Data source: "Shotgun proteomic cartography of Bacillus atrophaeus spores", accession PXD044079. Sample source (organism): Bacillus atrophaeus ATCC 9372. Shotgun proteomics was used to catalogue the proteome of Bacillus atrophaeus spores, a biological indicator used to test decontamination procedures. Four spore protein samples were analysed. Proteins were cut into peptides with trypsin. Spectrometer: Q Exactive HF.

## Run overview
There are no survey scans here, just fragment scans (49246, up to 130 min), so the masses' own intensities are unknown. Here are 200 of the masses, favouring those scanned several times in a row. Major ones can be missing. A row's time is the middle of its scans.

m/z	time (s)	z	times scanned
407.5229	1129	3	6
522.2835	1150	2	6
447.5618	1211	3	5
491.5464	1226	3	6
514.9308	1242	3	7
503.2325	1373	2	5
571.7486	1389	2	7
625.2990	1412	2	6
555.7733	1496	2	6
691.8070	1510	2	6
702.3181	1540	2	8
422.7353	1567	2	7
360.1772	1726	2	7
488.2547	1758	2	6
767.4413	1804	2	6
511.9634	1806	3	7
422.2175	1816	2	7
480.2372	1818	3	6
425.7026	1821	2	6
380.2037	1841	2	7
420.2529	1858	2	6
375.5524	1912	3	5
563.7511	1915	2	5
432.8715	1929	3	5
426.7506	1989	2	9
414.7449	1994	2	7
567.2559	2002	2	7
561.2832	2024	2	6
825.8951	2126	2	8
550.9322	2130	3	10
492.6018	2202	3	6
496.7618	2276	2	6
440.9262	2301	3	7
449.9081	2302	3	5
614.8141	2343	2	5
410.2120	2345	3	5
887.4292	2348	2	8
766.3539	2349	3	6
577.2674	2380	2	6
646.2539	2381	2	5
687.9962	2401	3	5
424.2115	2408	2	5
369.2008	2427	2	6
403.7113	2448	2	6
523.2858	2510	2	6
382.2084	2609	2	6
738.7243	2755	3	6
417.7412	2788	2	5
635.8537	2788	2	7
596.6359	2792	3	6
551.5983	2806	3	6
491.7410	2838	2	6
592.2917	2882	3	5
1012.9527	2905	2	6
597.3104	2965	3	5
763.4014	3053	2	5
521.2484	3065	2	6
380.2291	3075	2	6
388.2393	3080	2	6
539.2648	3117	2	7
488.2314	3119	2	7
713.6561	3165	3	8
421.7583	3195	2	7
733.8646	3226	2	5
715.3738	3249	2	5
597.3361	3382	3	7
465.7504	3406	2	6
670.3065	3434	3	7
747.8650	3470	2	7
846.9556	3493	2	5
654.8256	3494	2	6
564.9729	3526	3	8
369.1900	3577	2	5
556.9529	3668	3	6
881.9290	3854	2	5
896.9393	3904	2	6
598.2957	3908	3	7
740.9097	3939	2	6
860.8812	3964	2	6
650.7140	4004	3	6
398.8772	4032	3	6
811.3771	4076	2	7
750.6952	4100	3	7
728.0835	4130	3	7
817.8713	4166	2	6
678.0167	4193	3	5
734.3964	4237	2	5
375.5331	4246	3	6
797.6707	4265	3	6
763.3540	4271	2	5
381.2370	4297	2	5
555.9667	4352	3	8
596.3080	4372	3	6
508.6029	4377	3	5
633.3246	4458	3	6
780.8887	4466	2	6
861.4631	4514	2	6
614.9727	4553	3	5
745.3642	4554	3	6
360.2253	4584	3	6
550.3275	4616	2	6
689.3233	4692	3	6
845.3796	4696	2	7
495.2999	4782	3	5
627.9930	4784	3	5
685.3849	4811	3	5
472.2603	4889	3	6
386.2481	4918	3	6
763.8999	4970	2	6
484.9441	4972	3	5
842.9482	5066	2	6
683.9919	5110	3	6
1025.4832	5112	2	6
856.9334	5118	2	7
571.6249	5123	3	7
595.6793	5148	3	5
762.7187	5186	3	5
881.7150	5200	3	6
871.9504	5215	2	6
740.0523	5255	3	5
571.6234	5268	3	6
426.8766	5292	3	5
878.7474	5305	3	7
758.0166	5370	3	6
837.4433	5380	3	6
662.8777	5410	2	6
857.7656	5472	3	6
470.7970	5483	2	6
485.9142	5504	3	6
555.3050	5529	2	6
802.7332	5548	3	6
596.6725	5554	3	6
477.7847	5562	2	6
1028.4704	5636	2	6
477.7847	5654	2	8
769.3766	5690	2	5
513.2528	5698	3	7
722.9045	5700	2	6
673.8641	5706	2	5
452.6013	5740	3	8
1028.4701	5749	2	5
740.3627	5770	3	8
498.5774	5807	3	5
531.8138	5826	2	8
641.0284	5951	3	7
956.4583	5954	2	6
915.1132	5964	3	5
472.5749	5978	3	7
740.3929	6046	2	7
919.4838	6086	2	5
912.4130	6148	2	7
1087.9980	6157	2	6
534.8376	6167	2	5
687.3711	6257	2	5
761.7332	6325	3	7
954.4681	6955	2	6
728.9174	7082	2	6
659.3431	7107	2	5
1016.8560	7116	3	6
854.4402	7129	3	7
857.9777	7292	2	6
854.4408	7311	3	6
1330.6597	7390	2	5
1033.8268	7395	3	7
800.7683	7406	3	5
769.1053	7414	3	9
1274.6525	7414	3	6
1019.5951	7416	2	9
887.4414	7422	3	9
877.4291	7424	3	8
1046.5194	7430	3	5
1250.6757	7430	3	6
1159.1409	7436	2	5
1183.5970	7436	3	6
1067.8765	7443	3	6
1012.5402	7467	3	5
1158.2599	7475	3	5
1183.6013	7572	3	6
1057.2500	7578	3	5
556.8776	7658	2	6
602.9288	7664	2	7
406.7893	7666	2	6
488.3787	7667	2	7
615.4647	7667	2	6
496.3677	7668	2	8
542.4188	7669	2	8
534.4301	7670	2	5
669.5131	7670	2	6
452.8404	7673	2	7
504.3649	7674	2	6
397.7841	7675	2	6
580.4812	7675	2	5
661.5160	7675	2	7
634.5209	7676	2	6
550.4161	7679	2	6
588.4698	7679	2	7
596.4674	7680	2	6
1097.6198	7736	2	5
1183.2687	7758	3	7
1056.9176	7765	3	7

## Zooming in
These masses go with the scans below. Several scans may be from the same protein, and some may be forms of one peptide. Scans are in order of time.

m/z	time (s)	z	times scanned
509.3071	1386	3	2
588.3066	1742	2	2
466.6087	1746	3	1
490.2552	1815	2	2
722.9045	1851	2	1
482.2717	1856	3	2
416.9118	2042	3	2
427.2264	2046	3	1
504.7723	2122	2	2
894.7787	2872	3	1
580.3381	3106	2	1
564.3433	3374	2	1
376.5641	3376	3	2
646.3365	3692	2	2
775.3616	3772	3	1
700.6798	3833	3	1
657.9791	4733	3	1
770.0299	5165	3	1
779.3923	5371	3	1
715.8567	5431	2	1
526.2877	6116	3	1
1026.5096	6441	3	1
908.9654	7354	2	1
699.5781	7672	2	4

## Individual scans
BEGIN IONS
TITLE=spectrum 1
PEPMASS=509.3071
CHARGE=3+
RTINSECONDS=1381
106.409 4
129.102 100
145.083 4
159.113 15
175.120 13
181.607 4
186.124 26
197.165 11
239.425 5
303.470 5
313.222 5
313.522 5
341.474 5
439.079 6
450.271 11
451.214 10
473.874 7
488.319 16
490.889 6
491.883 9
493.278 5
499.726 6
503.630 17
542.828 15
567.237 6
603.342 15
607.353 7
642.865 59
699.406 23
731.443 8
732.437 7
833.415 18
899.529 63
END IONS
Identified fragments:
ion	m/z
y1 +R	175.12
y4 +VLT	488.32
y5 +D	603.34
y6 +K	731.44
y8 +PA	899.53
y8²⁺	450.27
y10²⁺ +GK	542.83
y11²⁺ +E	607.35
y12²⁺ +A	642.87
y13²⁺ +I	699.41
b3 +KIA	313.22
y3-H2O²⁺	186.12
prec-NH3³⁺	503.63
Peptide call: KIAEGKPAKDVLTR
Conf.: 99%

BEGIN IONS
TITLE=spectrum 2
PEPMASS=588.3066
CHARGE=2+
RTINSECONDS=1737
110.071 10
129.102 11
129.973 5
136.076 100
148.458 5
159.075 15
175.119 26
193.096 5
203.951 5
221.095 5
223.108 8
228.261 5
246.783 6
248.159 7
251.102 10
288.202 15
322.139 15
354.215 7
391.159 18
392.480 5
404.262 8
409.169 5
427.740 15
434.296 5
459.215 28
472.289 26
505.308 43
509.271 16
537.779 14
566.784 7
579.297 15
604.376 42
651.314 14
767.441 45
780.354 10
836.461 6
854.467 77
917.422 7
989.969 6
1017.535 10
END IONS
Identified fragments:
ion	m/z
y1 +R	175.12
y3 +TK	404.26
y4 +T	505.31
y5 +V	604.38
y6 +Y	767.44
y7 +S	854.47
y7²⁺	427.74
y8 +Y	1017.54
y8²⁺	509.27
y9²⁺ +G	537.78
b2 +TG	159.08
b3 +Y	322.14
b4 +S	409.17
y7-H2O	836.46
b4-H2O	391.16
prec-H2O²⁺	579.30
internal YS-CO	223.11
internal YS	251.10
imm(Y)	136.08
Peptide call: TGYSYVTTKR
Conf.: 99%

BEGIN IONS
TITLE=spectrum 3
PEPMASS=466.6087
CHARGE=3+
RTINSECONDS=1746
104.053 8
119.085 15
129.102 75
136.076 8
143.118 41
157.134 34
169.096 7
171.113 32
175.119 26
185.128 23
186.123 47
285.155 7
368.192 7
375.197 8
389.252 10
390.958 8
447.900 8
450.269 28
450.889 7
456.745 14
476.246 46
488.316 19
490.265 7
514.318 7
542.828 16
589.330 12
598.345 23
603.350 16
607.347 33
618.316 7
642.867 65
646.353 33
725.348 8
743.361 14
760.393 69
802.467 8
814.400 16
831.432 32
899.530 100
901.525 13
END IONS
Relative to scan 1, this peptide measures about 128.10 Da lighter. The peaks in common include that scan's y1, y4, y5, y8, y8²⁺, y10²⁺, y11²⁺ and y12²⁺. Moved by the same mass: scan 1's b3 to 185.13 (b2 here).
Identified fragments:
ion	m/z
y1 +R	175.12
y3 +LT	389.25
y4 +V	488.32
y5 +D	603.35
y7 +AK	802.47
y8 +P	899.53
y8²⁺	450.27
y9²⁺ +K	514.32
y10²⁺ +G	542.83
y11²⁺ +E	607.35
y12²⁺ +A	642.87
b2 +IA	185.13
y3-H2O²⁺	186.12
y11-H2O²⁺	598.35
a2	157.13
internal PA	169.10
Peptide call: IAEGKPAKDVLTR
Conf.: 99%

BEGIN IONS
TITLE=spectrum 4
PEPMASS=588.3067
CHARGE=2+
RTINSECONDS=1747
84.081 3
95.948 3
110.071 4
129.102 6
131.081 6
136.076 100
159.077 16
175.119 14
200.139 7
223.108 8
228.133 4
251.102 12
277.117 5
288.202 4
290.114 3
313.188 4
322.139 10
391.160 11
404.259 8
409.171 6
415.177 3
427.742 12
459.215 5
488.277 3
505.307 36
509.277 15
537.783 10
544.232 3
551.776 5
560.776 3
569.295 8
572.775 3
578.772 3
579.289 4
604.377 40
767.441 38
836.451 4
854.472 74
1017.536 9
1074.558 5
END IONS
Same precursor as scan 2 and at about the same time. Shared peaks include scan 2's y3, y4, y5, y6, y7, y7²⁺, y8 and y9²⁺.
Identified fragments:
ion	m/z
y1 +R	175.12
y3 +TK	404.26
y4 +T	505.31
y5 +V	604.38
y6 +Y	767.44
y7 +S	854.47
y7²⁺	427.74
y8 +Y	1017.54
y9 +G	1074.56
y9²⁺	537.78
b2 +TG	159.08
b3 +Y	322.14
b4 +S	409.17
y4-NH3	488.28
b4-H2O	391.16
a2	131.08
internal YS-CO	223.11
internal YS	251.10
imm(K-NH3)	84.08
imm(Y)	136.08
Peptide call: TGYSYVTTKR
Conf.: 99%

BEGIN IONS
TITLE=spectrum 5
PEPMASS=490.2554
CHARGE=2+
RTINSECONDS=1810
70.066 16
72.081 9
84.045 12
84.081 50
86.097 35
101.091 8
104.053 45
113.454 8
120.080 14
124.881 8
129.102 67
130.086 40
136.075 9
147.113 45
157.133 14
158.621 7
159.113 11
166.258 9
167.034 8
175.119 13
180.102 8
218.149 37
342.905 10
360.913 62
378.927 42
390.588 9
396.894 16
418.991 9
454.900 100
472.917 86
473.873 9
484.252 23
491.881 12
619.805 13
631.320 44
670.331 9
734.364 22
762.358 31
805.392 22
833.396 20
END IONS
Identified fragments:
ion	m/z
y1 +K	147.11
y2 +A	218.15
b4	484.25
b5 +F	631.32
b6 +M	762.36
b7 +A	833.40
y1-H2O	129.10
y1-NH3	130.09
y7-H2O	805.39
a6	734.36
imm(P)	70.07
imm(E-H2O)	84.05
imm(K-NH3)	84.08
imm(M)	104.05
imm(F)	120.08
Peptide call: RTPEFMAK
Conf.: 99%

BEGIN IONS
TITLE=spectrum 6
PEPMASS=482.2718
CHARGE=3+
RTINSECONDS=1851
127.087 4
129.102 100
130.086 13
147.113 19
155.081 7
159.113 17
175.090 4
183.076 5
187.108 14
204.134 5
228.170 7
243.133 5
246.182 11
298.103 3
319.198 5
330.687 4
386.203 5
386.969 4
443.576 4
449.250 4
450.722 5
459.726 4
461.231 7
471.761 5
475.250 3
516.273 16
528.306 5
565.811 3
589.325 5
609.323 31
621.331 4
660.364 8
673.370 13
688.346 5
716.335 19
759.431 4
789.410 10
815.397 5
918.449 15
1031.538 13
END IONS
Identified fragments:
ion	m/z
y1 +K	147.11
y2 +G	204.13
y4 +EQ	461.23
y5 +K	589.33
y6 +A	660.36
y6²⁺	330.69
y7 +E	789.41
y8 +E	918.45
y8²⁺	459.73
y9 +L	1031.54
y9²⁺	516.27
y10²⁺ +V	565.81
y11²⁺ +S	609.32
y12²⁺ +K	673.37
y12³⁺	449.25
b2 +VK	228.17
b11²⁺	621.33
y1-H2O	129.10
y1-NH3	130.09
y2-NH3	187.11
y7-H2O²⁺	386.20
y8-H2O²⁺	450.72
internal LE	243.13
Peptide call: VKSVLEEAKEQGK
Conf.: 99%

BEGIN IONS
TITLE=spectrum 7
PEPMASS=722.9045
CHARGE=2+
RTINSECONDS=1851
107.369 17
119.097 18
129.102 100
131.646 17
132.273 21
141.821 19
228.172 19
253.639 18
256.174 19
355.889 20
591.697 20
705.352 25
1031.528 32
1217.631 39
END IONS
Identified fragments:
ion	m/z
y9	1031.53
y11 +SV	1217.63
b2 +VK	228.17
y1-H2O	129.10
Peptide call: VKSVLEEAKEQGK
Conf.: 60%

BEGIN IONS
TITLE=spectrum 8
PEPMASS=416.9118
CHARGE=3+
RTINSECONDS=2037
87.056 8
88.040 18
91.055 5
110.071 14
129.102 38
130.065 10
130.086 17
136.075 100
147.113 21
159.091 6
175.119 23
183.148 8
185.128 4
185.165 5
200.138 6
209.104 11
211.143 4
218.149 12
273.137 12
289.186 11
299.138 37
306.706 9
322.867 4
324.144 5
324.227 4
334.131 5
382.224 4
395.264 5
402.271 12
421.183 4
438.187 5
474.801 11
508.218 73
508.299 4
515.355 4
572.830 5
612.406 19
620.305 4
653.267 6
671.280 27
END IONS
Identified fragments:
ion	m/z
y1 +K	147.11
y2 +A	218.15
y3 +A	289.19
y4 +L	402.27
y5 +I	515.36
y6 +P	612.41
y6²⁺	306.71
y9²⁺ +HAK	474.80
b3 +NWH	438.19
y1-H2O	129.10
y1-NH3	130.09
y2-H2O	200.14
a1	87.06
a2	273.14
internal PIL	324.23
internal PILA	395.26
imm(H)	110.07
imm(W)	159.09
Peptide call: NWHAKPILAAK
Conf.: 99%

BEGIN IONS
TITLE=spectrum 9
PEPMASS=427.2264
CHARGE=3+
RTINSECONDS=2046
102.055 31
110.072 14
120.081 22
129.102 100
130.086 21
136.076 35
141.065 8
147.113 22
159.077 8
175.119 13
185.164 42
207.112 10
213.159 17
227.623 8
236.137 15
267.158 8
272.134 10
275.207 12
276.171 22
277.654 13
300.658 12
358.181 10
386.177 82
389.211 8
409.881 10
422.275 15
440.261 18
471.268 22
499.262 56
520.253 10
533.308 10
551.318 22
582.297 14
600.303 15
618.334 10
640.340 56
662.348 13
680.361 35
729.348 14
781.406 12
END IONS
Identified fragments:
ion	m/z
y1 +K	147.11
y2 +K	275.21
y3 +F	422.28
y4 +E	551.32
y5 +E	680.36
y6 +T	781.41
b2 +DR	272.13
b3 +N	386.18
b4 +L	499.26
b5 +T	600.30
b5²⁺	300.66
b6 +E	729.35
y1-H2O	129.10
y1-NH3	130.09
y4-H2O	533.31
y4-H2O²⁺	267.16
y5-H2O	662.35
b5-H2O	582.30
a3	358.18
a4	471.27
internal FK	276.17
imm(E)	102.06
imm(F)	120.08
Peptide call: DRNLTEEFKK
Conf.: 99%

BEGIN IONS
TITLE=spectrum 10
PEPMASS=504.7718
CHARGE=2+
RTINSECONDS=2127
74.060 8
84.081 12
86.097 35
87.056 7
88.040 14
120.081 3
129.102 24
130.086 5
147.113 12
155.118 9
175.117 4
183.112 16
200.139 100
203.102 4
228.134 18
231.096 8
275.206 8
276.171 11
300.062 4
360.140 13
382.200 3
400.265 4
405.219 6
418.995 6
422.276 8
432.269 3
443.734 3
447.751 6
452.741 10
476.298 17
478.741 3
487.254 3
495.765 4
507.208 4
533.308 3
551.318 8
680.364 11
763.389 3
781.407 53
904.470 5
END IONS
Compared with scan 9, this peptide measures about 271.13 Da lighter. Recurring here: that scan's y1, y2, y3, y4, y5 and y6. Moved by the same mass: that scan's b4 to 228.13 (b2 here).
Identified fragments:
ion	m/z
y1 +K	147.11
y2 +K	275.21
y3 +F	422.28
y4 +E	551.32
y5 +E	680.36
y6 +T	781.41
y7²⁺ +L	447.75
b2 +NL	228.13
y1-H2O	129.10
y1-NH3	130.09
y4-H2O	533.31
y6-H2O²⁺	382.20
a1	87.06
a2	200.14
prec-H2O²⁺	495.77
internal TE-CO	203.10
internal TE	231.10
internal FK	276.17
internal TEE	360.14
internal TEEF	507.21
imm(T)	74.06
imm(K-NH3)	84.08
imm(L/I)	86.10
imm(F)	120.08
Peptide call: NLTEEFKK
Conf.: 99%

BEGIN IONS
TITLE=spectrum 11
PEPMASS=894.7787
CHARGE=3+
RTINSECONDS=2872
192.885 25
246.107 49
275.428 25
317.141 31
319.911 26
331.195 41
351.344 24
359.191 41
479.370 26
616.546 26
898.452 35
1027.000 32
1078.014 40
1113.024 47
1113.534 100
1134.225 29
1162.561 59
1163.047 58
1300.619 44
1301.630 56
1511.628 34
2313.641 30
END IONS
Identified fragments:
ion	m/z
y8	898.45
y12	1300.62
y19²⁺	1027.00
y21²⁺ +AT	1113.02
y22²⁺ +V	1162.56
b3 +STG	246.11
b4 +L	359.19
a4	331.20
y21²⁺ iso1	1113.53
y12 iso1	1301.63
Peptide call: STGLVATSEINHATPAAYGAHNESRK
Conf.: 60%

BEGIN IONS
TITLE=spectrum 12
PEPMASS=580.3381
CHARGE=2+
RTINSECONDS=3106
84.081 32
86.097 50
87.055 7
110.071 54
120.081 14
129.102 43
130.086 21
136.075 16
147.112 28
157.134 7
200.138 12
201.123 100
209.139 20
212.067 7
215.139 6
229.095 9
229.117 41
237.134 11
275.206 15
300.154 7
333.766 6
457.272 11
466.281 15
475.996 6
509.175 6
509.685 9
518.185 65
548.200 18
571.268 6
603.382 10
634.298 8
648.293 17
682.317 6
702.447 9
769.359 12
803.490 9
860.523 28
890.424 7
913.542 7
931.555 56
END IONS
Identified fragments:
ion	m/z
y1 +K	147.11
y2 +K	275.21
y5 +QSI	603.38
y6 +V	702.45
y7 +T	803.49
y8 +G	860.52
y9 +A	931.56
y9²⁺	466.28
b2 +DI	229.12
b3 +A	300.15
y1-H2O	129.10
y1-NH3	130.09
y9-H2O	913.54
y9-H2O²⁺	457.27
a2	201.12
imm(K-NH3)	84.08
imm(L/I)	86.10
Peptide call: DIAGTVQSIKK
Conf.: 99%

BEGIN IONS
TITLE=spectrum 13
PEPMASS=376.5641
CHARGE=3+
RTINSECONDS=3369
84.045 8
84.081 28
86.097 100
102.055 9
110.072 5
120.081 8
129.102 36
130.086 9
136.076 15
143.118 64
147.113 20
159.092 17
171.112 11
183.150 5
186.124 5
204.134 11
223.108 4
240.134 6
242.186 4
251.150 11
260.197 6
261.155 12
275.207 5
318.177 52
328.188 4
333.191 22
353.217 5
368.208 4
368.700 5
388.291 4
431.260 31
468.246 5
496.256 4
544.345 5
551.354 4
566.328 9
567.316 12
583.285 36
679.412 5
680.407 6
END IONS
Identified fragments:
ion	m/z
y1 +K	147.11
y2 +G	204.13
y3 +G	261.16
y4 +G	318.18
y5 +L	431.26
y6 +L	544.35
y1-H2O	129.10
y1-NH3	130.09
y2-H2O	186.12
b2-NH3	240.13
b2-H2O²⁺	120.08
b3-NH3	353.22
b4-NH3	468.25
b5-H2O	566.33
b5-NH3	567.32
b6-H2O	679.41
internal LG-CO	143.12
internal LG	171.11
internal KI	242.19
internal IDV	328.19
imm(Q-NH3)	84.05
imm(K-NH3)	84.08
imm(L/I)	86.10
Peptide call: QKIDVLLGGGK
Conf.: 99%

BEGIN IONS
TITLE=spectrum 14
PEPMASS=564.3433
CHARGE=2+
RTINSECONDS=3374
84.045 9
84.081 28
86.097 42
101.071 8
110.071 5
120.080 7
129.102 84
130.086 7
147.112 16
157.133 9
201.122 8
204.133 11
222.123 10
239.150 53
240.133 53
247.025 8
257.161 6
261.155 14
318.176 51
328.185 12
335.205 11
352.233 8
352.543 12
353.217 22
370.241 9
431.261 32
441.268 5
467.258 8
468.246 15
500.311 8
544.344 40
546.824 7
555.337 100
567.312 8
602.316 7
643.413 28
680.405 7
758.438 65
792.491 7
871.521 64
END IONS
The same neutral mass as scan 13, at another charge and at about the same time. Recurring here: scan 13's y1, y2, y3, y4, y5 and y6.
Identified fragments:
ion	m/z
y1 +K	147.11
y2 +G	204.13
y3 +G	261.16
y4 +G	318.18
y5 +L	431.26
y6 +L	544.34
y7 +V	643.41
y8 +D	758.44
y9 +I	871.52
y10²⁺ +K	500.31
b2 +QK	257.16
b3 +I	370.24
y1-H2O	129.10
y1-NH3	130.09
b2-H2O	239.15
b2-NH3	240.13
b3-H2O	352.23
b3-NH3	353.22
b4-H2O	467.26
b4-NH3	468.25
b5-NH3	567.31
b7-H2O	792.49
a1	101.07
prec-H2O²⁺	555.34
internal IDV	328.19
internal IDVL	441.27
imm(Q-NH3)	84.05
imm(K-NH3)	84.08
imm(L/I)	86.10
Peptide call: QKIDVLLGGGK
Conf.: 99%

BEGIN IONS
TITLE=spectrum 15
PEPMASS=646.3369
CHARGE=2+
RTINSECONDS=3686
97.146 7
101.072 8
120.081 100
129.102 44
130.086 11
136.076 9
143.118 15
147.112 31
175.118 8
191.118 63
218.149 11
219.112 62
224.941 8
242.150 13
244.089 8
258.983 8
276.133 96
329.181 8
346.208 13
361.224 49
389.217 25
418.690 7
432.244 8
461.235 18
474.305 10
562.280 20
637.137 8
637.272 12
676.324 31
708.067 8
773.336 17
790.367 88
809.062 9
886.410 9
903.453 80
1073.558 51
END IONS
Identified fragments:
ion	m/z
y1 +K	147.11
y2 +A	218.15
y3 +Q	346.21
y4 +D	461.24
y5 +T	562.28
y6 +N	676.32
y7 +N	790.37
y8 +I	903.45
y10 +GL	1073.56
b2 +FA	219.11
b3 +G	276.13
b4 +L	389.22
y1-H2O	129.10
y1-NH3	130.09
y3-NH3	329.18
y7-NH3	773.34
a2	191.12
a4	361.22
internal AGL	242.15
imm(Q)	101.07
imm(F)	120.08
Peptide call: FAGLINNTDQAK
Conf.: 99%

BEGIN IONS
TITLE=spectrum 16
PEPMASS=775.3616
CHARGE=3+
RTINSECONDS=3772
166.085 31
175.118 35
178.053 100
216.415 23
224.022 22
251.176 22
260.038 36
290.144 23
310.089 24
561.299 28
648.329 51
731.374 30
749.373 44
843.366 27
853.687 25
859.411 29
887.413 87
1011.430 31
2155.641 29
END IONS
Identified fragments:
ion	m/z
y1 +R	175.12
y2 +D	290.14
y5 +SAI	561.30
y6 +S	648.33
y7 +T	749.37
y9 +DM[Oxidation]	1011.43
b8	887.41
y7-H2O	731.37
Peptide call: ALDRDSQTPSLEDM[Oxidation]TSSAIDR
Conf.: 90%

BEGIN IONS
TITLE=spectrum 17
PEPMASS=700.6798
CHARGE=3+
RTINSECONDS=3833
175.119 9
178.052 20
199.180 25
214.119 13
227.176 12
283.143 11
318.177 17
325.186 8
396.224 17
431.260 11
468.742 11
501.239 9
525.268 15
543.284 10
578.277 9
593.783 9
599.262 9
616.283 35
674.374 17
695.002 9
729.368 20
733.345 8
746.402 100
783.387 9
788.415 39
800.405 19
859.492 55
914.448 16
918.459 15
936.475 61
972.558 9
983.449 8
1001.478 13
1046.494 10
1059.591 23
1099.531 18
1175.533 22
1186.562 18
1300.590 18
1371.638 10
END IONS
Identified fragments:
ion	m/z
y3 +NGK	318.18
y4 +I	431.26
y6 +DK	674.37
y8 +FD	936.48
y8²⁺	468.74
y9 +Y	1099.53
y10 +S	1186.56
y10²⁺	593.78
y11 +N	1300.59
y12 +A	1371.64
b5	616.28
b6 +I	729.37
b7 +A	800.41
b8 +N	914.45
b9 +S	1001.48
b9²⁺	501.24
y8-H2O	918.46
b5-NH3	599.26
b7-NH3	783.39
b9-H2O	983.45
prec-NH3³⁺	695.00
Peptide call: KNMNQIANSYFDDKINGK
Conf.: 99%

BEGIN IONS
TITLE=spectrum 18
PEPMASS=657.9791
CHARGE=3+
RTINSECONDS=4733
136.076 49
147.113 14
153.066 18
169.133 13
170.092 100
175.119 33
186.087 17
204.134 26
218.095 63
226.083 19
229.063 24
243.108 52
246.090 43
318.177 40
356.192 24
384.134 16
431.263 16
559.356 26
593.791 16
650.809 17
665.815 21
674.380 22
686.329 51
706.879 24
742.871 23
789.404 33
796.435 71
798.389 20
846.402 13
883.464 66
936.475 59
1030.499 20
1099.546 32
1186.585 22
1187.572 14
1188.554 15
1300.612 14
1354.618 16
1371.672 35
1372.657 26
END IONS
Relative to scan 17, this peptide measures about 128.10 Da lighter. The peaks in common include scan 17's y3, y4, y6, y8, y9, y10²⁺ and y11.
Identified fragments:
ion	m/z
y1 +K	147.11
y2 +G	204.13
y3 +N	318.18
y4 +I	431.26
y5 +K	559.36
y6 +D	674.38
y7 +D	789.40
y8 +F	936.48
y9 +Y	1099.55
y10²⁺ +S	593.79
y11 +N	1300.61
y11²⁺	650.81
y12²⁺ +A	686.33
y13²⁺ +I	742.87
b2 +NM	246.09
y12-NH3	1354.62
y14-NH3²⁺	798.39
b2-NH3	229.06
a2	218.10
internal AN	186.09
internal NQ	243.11
internal NQI	356.19
imm(Y)	136.08
Peptide call: NMNQIANSYFDDKINGK
Conf.: 99%

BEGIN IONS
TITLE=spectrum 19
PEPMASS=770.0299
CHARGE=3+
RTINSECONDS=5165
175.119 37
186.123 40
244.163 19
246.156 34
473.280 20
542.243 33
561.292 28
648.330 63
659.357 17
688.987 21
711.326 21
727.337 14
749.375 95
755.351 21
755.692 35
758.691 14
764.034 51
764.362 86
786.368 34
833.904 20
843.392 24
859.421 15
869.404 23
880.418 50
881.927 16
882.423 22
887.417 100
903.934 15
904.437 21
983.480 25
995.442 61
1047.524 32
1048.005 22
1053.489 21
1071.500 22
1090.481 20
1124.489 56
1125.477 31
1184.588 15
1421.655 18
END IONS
Relative to scan 16, this peptide measures about 16.00 Da lighter. Recurring here: that scan's b8, y1, y5, y6 and y7. Shifted by that mass: that scan's y9 to 995.44.
Identified fragments:
ion	m/z
y1 +R	175.12
y5	561.29
y6 +S	648.33
y7 +T	749.38
y8 +M	880.42
y9 +D	995.44
y10 +E	1124.49
y13 +PSL	1421.66
y13²⁺	711.33
y16²⁺ +SQT	869.40
b7	786.37
b8 +T	887.42
b10 +PS	1071.50
b11 +L	1184.59
b10-H2O	1053.49
a8	859.42
internal PSLED	542.24
Peptide call: ALDRDSQTPSLEDMTSSAIDR
Conf.: 99%

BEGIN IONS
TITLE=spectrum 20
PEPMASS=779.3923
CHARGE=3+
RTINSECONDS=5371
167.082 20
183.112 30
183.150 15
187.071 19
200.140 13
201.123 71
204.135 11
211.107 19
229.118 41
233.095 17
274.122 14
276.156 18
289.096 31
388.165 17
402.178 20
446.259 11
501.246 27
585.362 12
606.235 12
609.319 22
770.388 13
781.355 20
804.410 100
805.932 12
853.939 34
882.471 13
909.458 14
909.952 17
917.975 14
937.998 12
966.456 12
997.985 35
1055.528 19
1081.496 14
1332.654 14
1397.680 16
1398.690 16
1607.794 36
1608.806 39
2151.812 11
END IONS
Identified fragments:
ion	m/z
y2 +EK	276.16
y4 +AV	446.26
y5 +Y	609.32
y9	1081.50
y12 +STK	1397.68
y14 +PI	1607.79
y14²⁺	804.41
y15²⁺ +V	853.94
y16²⁺ +Q	917.98
y17²⁺ +C[Carbamidomethyl]	997.99
b2 +EV	229.12
y16-NH3²⁺	909.46
b2-H2O	211.11
a2	201.12
internal LC[Carbamidomethyl]	274.12
internal C[Carbamidomethyl]Q	289.10
internal C[Carbamidomethyl]QV	388.17
internal LC[Carbamidomethyl]Q	402.18
internal VLC[Carbamidomethyl]Q	501.25
y16-NH3²⁺ iso1	909.95
y12 iso1	1398.69
y14 iso1	1608.81
Peptide call: EVLC[Carbamidomethyl]QVPISTKEDIDYAVEK
Conf.: 99%

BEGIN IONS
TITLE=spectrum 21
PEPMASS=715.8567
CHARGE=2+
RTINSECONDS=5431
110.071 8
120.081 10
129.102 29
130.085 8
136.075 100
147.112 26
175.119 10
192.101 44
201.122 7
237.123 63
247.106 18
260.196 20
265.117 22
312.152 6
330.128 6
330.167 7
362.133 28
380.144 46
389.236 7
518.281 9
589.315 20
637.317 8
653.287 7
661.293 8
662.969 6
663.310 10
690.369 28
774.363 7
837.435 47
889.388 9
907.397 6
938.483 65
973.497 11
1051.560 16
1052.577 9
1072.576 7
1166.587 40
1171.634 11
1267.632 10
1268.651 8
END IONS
Identified fragments:
ion	m/z
y1 +K	147.11
y2 +I	260.20
y3 +E	389.24
y4 +E	518.28
y5 +A	589.32
y6 +T	690.37
y7 +F	837.44
y8 +T	938.48
y9 +L	1051.56
y10 +D	1166.59
y11 +T	1267.63
b2 +YT	265.12
b3 +D	380.14
y1-H2O	129.10
y1-NH3	130.09
b2-H2O	247.11
b3-H2O	362.13
a2	237.12
internal TDL-H2O	312.15
internal AEE	330.13
internal TDL	330.17
imm(F)	120.08
imm(Y)	136.08
Peptide call: YTDLTFTAEEIK
Conf.: 99%

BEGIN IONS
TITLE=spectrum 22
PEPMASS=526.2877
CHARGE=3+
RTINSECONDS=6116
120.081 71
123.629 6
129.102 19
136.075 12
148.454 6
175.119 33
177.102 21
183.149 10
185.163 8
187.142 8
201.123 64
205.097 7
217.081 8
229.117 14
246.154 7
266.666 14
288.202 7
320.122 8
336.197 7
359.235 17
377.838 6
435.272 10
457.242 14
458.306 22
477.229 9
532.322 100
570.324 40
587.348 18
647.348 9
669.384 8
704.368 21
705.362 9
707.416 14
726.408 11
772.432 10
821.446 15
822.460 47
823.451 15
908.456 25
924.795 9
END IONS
Identified fragments:
ion	m/z
y1 +R	175.12
y3 +IF	435.27
y4 +P	532.32
y4²⁺	266.67
y5 +D	647.35
y6 +G	704.37
y8 +GF	908.46
b4	457.24
b5 +I	570.32
b6 +V	669.38
b7 +G	726.41
internal GF-CO	177.10
internal DI-CO	201.12
internal GF	205.10
internal DI	229.12
internal FGD	320.12
imm(F)	120.08
Peptide call: NKVDIVGFGDPIFR
Conf.: 99%

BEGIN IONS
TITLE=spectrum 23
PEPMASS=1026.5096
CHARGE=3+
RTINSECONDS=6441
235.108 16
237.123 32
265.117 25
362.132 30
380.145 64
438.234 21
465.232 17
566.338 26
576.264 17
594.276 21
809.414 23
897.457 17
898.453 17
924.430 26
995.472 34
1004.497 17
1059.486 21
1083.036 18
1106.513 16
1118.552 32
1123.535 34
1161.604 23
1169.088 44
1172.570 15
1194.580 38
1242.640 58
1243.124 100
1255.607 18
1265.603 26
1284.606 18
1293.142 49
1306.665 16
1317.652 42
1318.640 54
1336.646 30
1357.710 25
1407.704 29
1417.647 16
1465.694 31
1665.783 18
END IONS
Identified fragments:
ion	m/z
y4	438.23
y5 +K	566.34
y7 +QD	809.41
y8 +D	924.43
y9 +A	995.47
y10 +Q	1123.54
y11 +A	1194.58
y12 +A	1265.60
y13 +A	1336.65
y14 +E	1465.69
y16 +TV	1665.78
y17²⁺ +K	897.46
y20²⁺ +EEI	1083.04
y21²⁺ +A	1118.55
y22²⁺ +T	1169.09
y23²⁺ +F	1242.64
y24²⁺ +T	1293.14
b2 +YT	265.12
b3 +D	380.15
b5 +LT	594.28
b11	1284.61
y10-NH3	1106.51
y13-H2O	1318.64
b3-H2O	362.13
b5-H2O	576.26
b16-NH3²⁺	898.45
a2	237.12
internal AY	235.11
Peptide call: YTDLTFTAEEIKTVEAAAQADQDKGAYK
Conf.: 90%

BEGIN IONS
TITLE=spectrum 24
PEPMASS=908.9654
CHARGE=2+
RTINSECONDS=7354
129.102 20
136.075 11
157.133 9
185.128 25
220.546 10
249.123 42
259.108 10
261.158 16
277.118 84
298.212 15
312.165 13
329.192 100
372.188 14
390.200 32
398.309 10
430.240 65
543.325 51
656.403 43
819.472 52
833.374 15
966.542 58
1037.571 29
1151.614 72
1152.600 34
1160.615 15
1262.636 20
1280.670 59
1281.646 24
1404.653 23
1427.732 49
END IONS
Identified fragments:
ion	m/z
y3 +PGR	329.19
y4 +T	430.24
y5 +L	543.33
y6 +I	656.40
y7 +Y	819.47
y8 +F	966.54
y9 +A	1037.57
y10 +N	1151.61
y11 +E	1280.67
y12 +F	1427.73
b2 +EF	277.12
b3 +L	390.20
y3-NH3	312.17
y11-H2O	1262.64
b2-H2O	259.11
b3-H2O	372.19
b7-H2O	833.37
a2	249.12
internal FL	261.16
imm(Y)	136.08
Peptide call: EFLFENAFYILTPGR
Conf.: 99%

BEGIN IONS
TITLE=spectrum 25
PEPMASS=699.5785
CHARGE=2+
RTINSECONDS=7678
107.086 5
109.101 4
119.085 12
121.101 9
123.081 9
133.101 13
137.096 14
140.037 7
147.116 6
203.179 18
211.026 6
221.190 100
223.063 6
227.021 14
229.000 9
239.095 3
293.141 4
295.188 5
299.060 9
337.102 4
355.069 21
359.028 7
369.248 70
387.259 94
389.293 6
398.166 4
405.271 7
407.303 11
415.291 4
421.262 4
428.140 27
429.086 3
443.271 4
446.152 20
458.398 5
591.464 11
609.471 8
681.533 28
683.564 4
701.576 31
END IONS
Identified fragments: none made
Peptide call: no reliable match

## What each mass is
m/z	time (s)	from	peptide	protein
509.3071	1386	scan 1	KIAEGKPAKDVLTR	Alkaline phosphatase 4 (A0ABM5LUH3)
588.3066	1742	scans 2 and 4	TGYSYVTTKR	Alkaline phosphatase 4 (A0ABM5LUH3)
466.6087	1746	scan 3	IAEGKPAKDVLTR	Alkaline phosphatase 4 (A0ABM5LUH3)
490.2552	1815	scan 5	RTPEFMAK	Alkaline phosphatase 4 (A0ABM5LUH3)
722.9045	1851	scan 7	VKSVLEEAKEQGK (uncertain)	Alkaline phosphatase 4 (A0ABM5LUH3), if the peptide is right
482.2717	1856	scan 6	VKSVLEEAKEQGK	Alkaline phosphatase 4 (A0ABM5LUH3)
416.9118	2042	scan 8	NWHAKPILAAK	Alkaline phosphatase 4 (A0ABM5LUH3)
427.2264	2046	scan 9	DRNLTEEFKK	Alkaline phosphatase 4 (A0ABM5LUH3)
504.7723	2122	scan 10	NLTEEFKK	Alkaline phosphatase 4 (A0ABM5LUH3)
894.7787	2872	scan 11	STGLVATSEINHATPAAYGAHNESRK (uncertain)	Alkaline phosphatase 4 (A0ABM5LUH3), if the peptide is right
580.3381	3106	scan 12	DIAGTVQSIKK	Spore germination receptor subunit (A0ABM5M4J5)
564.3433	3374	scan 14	QKIDVLLGGGK	Alkaline phosphatase 4 (A0ABM5LUH3)
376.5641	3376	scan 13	QKIDVLLGGGK	Alkaline phosphatase 4 (A0ABM5LUH3)
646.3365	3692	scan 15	FAGLINNTDQAK	Alkaline phosphatase 4 (A0ABM5LUH3)
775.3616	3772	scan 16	ALDRDSQTPSLEDM[Oxidation]TSSAIDR	Alkaline phosphatase 4 (A0ABM5LUH3)
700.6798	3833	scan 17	KNMNQIANSYFDDKINGK	Alkaline phosphatase 4 (A0ABM5LUH3)
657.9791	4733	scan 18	NMNQIANSYFDDKINGK	Alkaline phosphatase 4 (A0ABM5LUH3)
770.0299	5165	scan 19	ALDRDSQTPSLEDMTSSAIDR	Alkaline phosphatase 4 (A0ABM5LUH3)
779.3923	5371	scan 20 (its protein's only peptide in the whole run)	EVLC[Carbamidomethyl]QVPISTKEDIDYAVEK	iolA (rests on one peptide)
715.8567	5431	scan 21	YTDLTFTAEEIK	Alkaline phosphatase 4 (A0ABM5LUH3)
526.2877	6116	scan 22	NKVDIVGFGDPIFR	Spore germination receptor subunit (A0ABM5M4J5)
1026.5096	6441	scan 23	YTDLTFTAEEIKTVEAAAQADQDKGAYK	Alkaline phosphatase 4 (A0ABM5LUH3)
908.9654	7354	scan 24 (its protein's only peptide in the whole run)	EFLFENAFYILTPGR	Prephenate dehydrogenase (A0ABM5LXY4) (rests on one peptide)
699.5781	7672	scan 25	unknown	-

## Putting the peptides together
- Scans 1, 2, 3, 4, 5, 6, 8, 9, 10, 13, 14, 15, 16, 17, 18, 19, 21 and 23: 15 peptides of Alkaline phosphatase 4 (BATR1942_02305, A0ABM5LUH3). These scans cover residues 132-144, 170-198, 205-224, 246-266, 341-401 and 437-448 of its 458 residues. Scans 7 and 11 may belong here too.
- Scans 12 and 22: 2 peptides of Spore germination receptor subunit (BATR1942_20535, A0ABM5M4J5). These scans cover residues 335-359 of its 407 residues.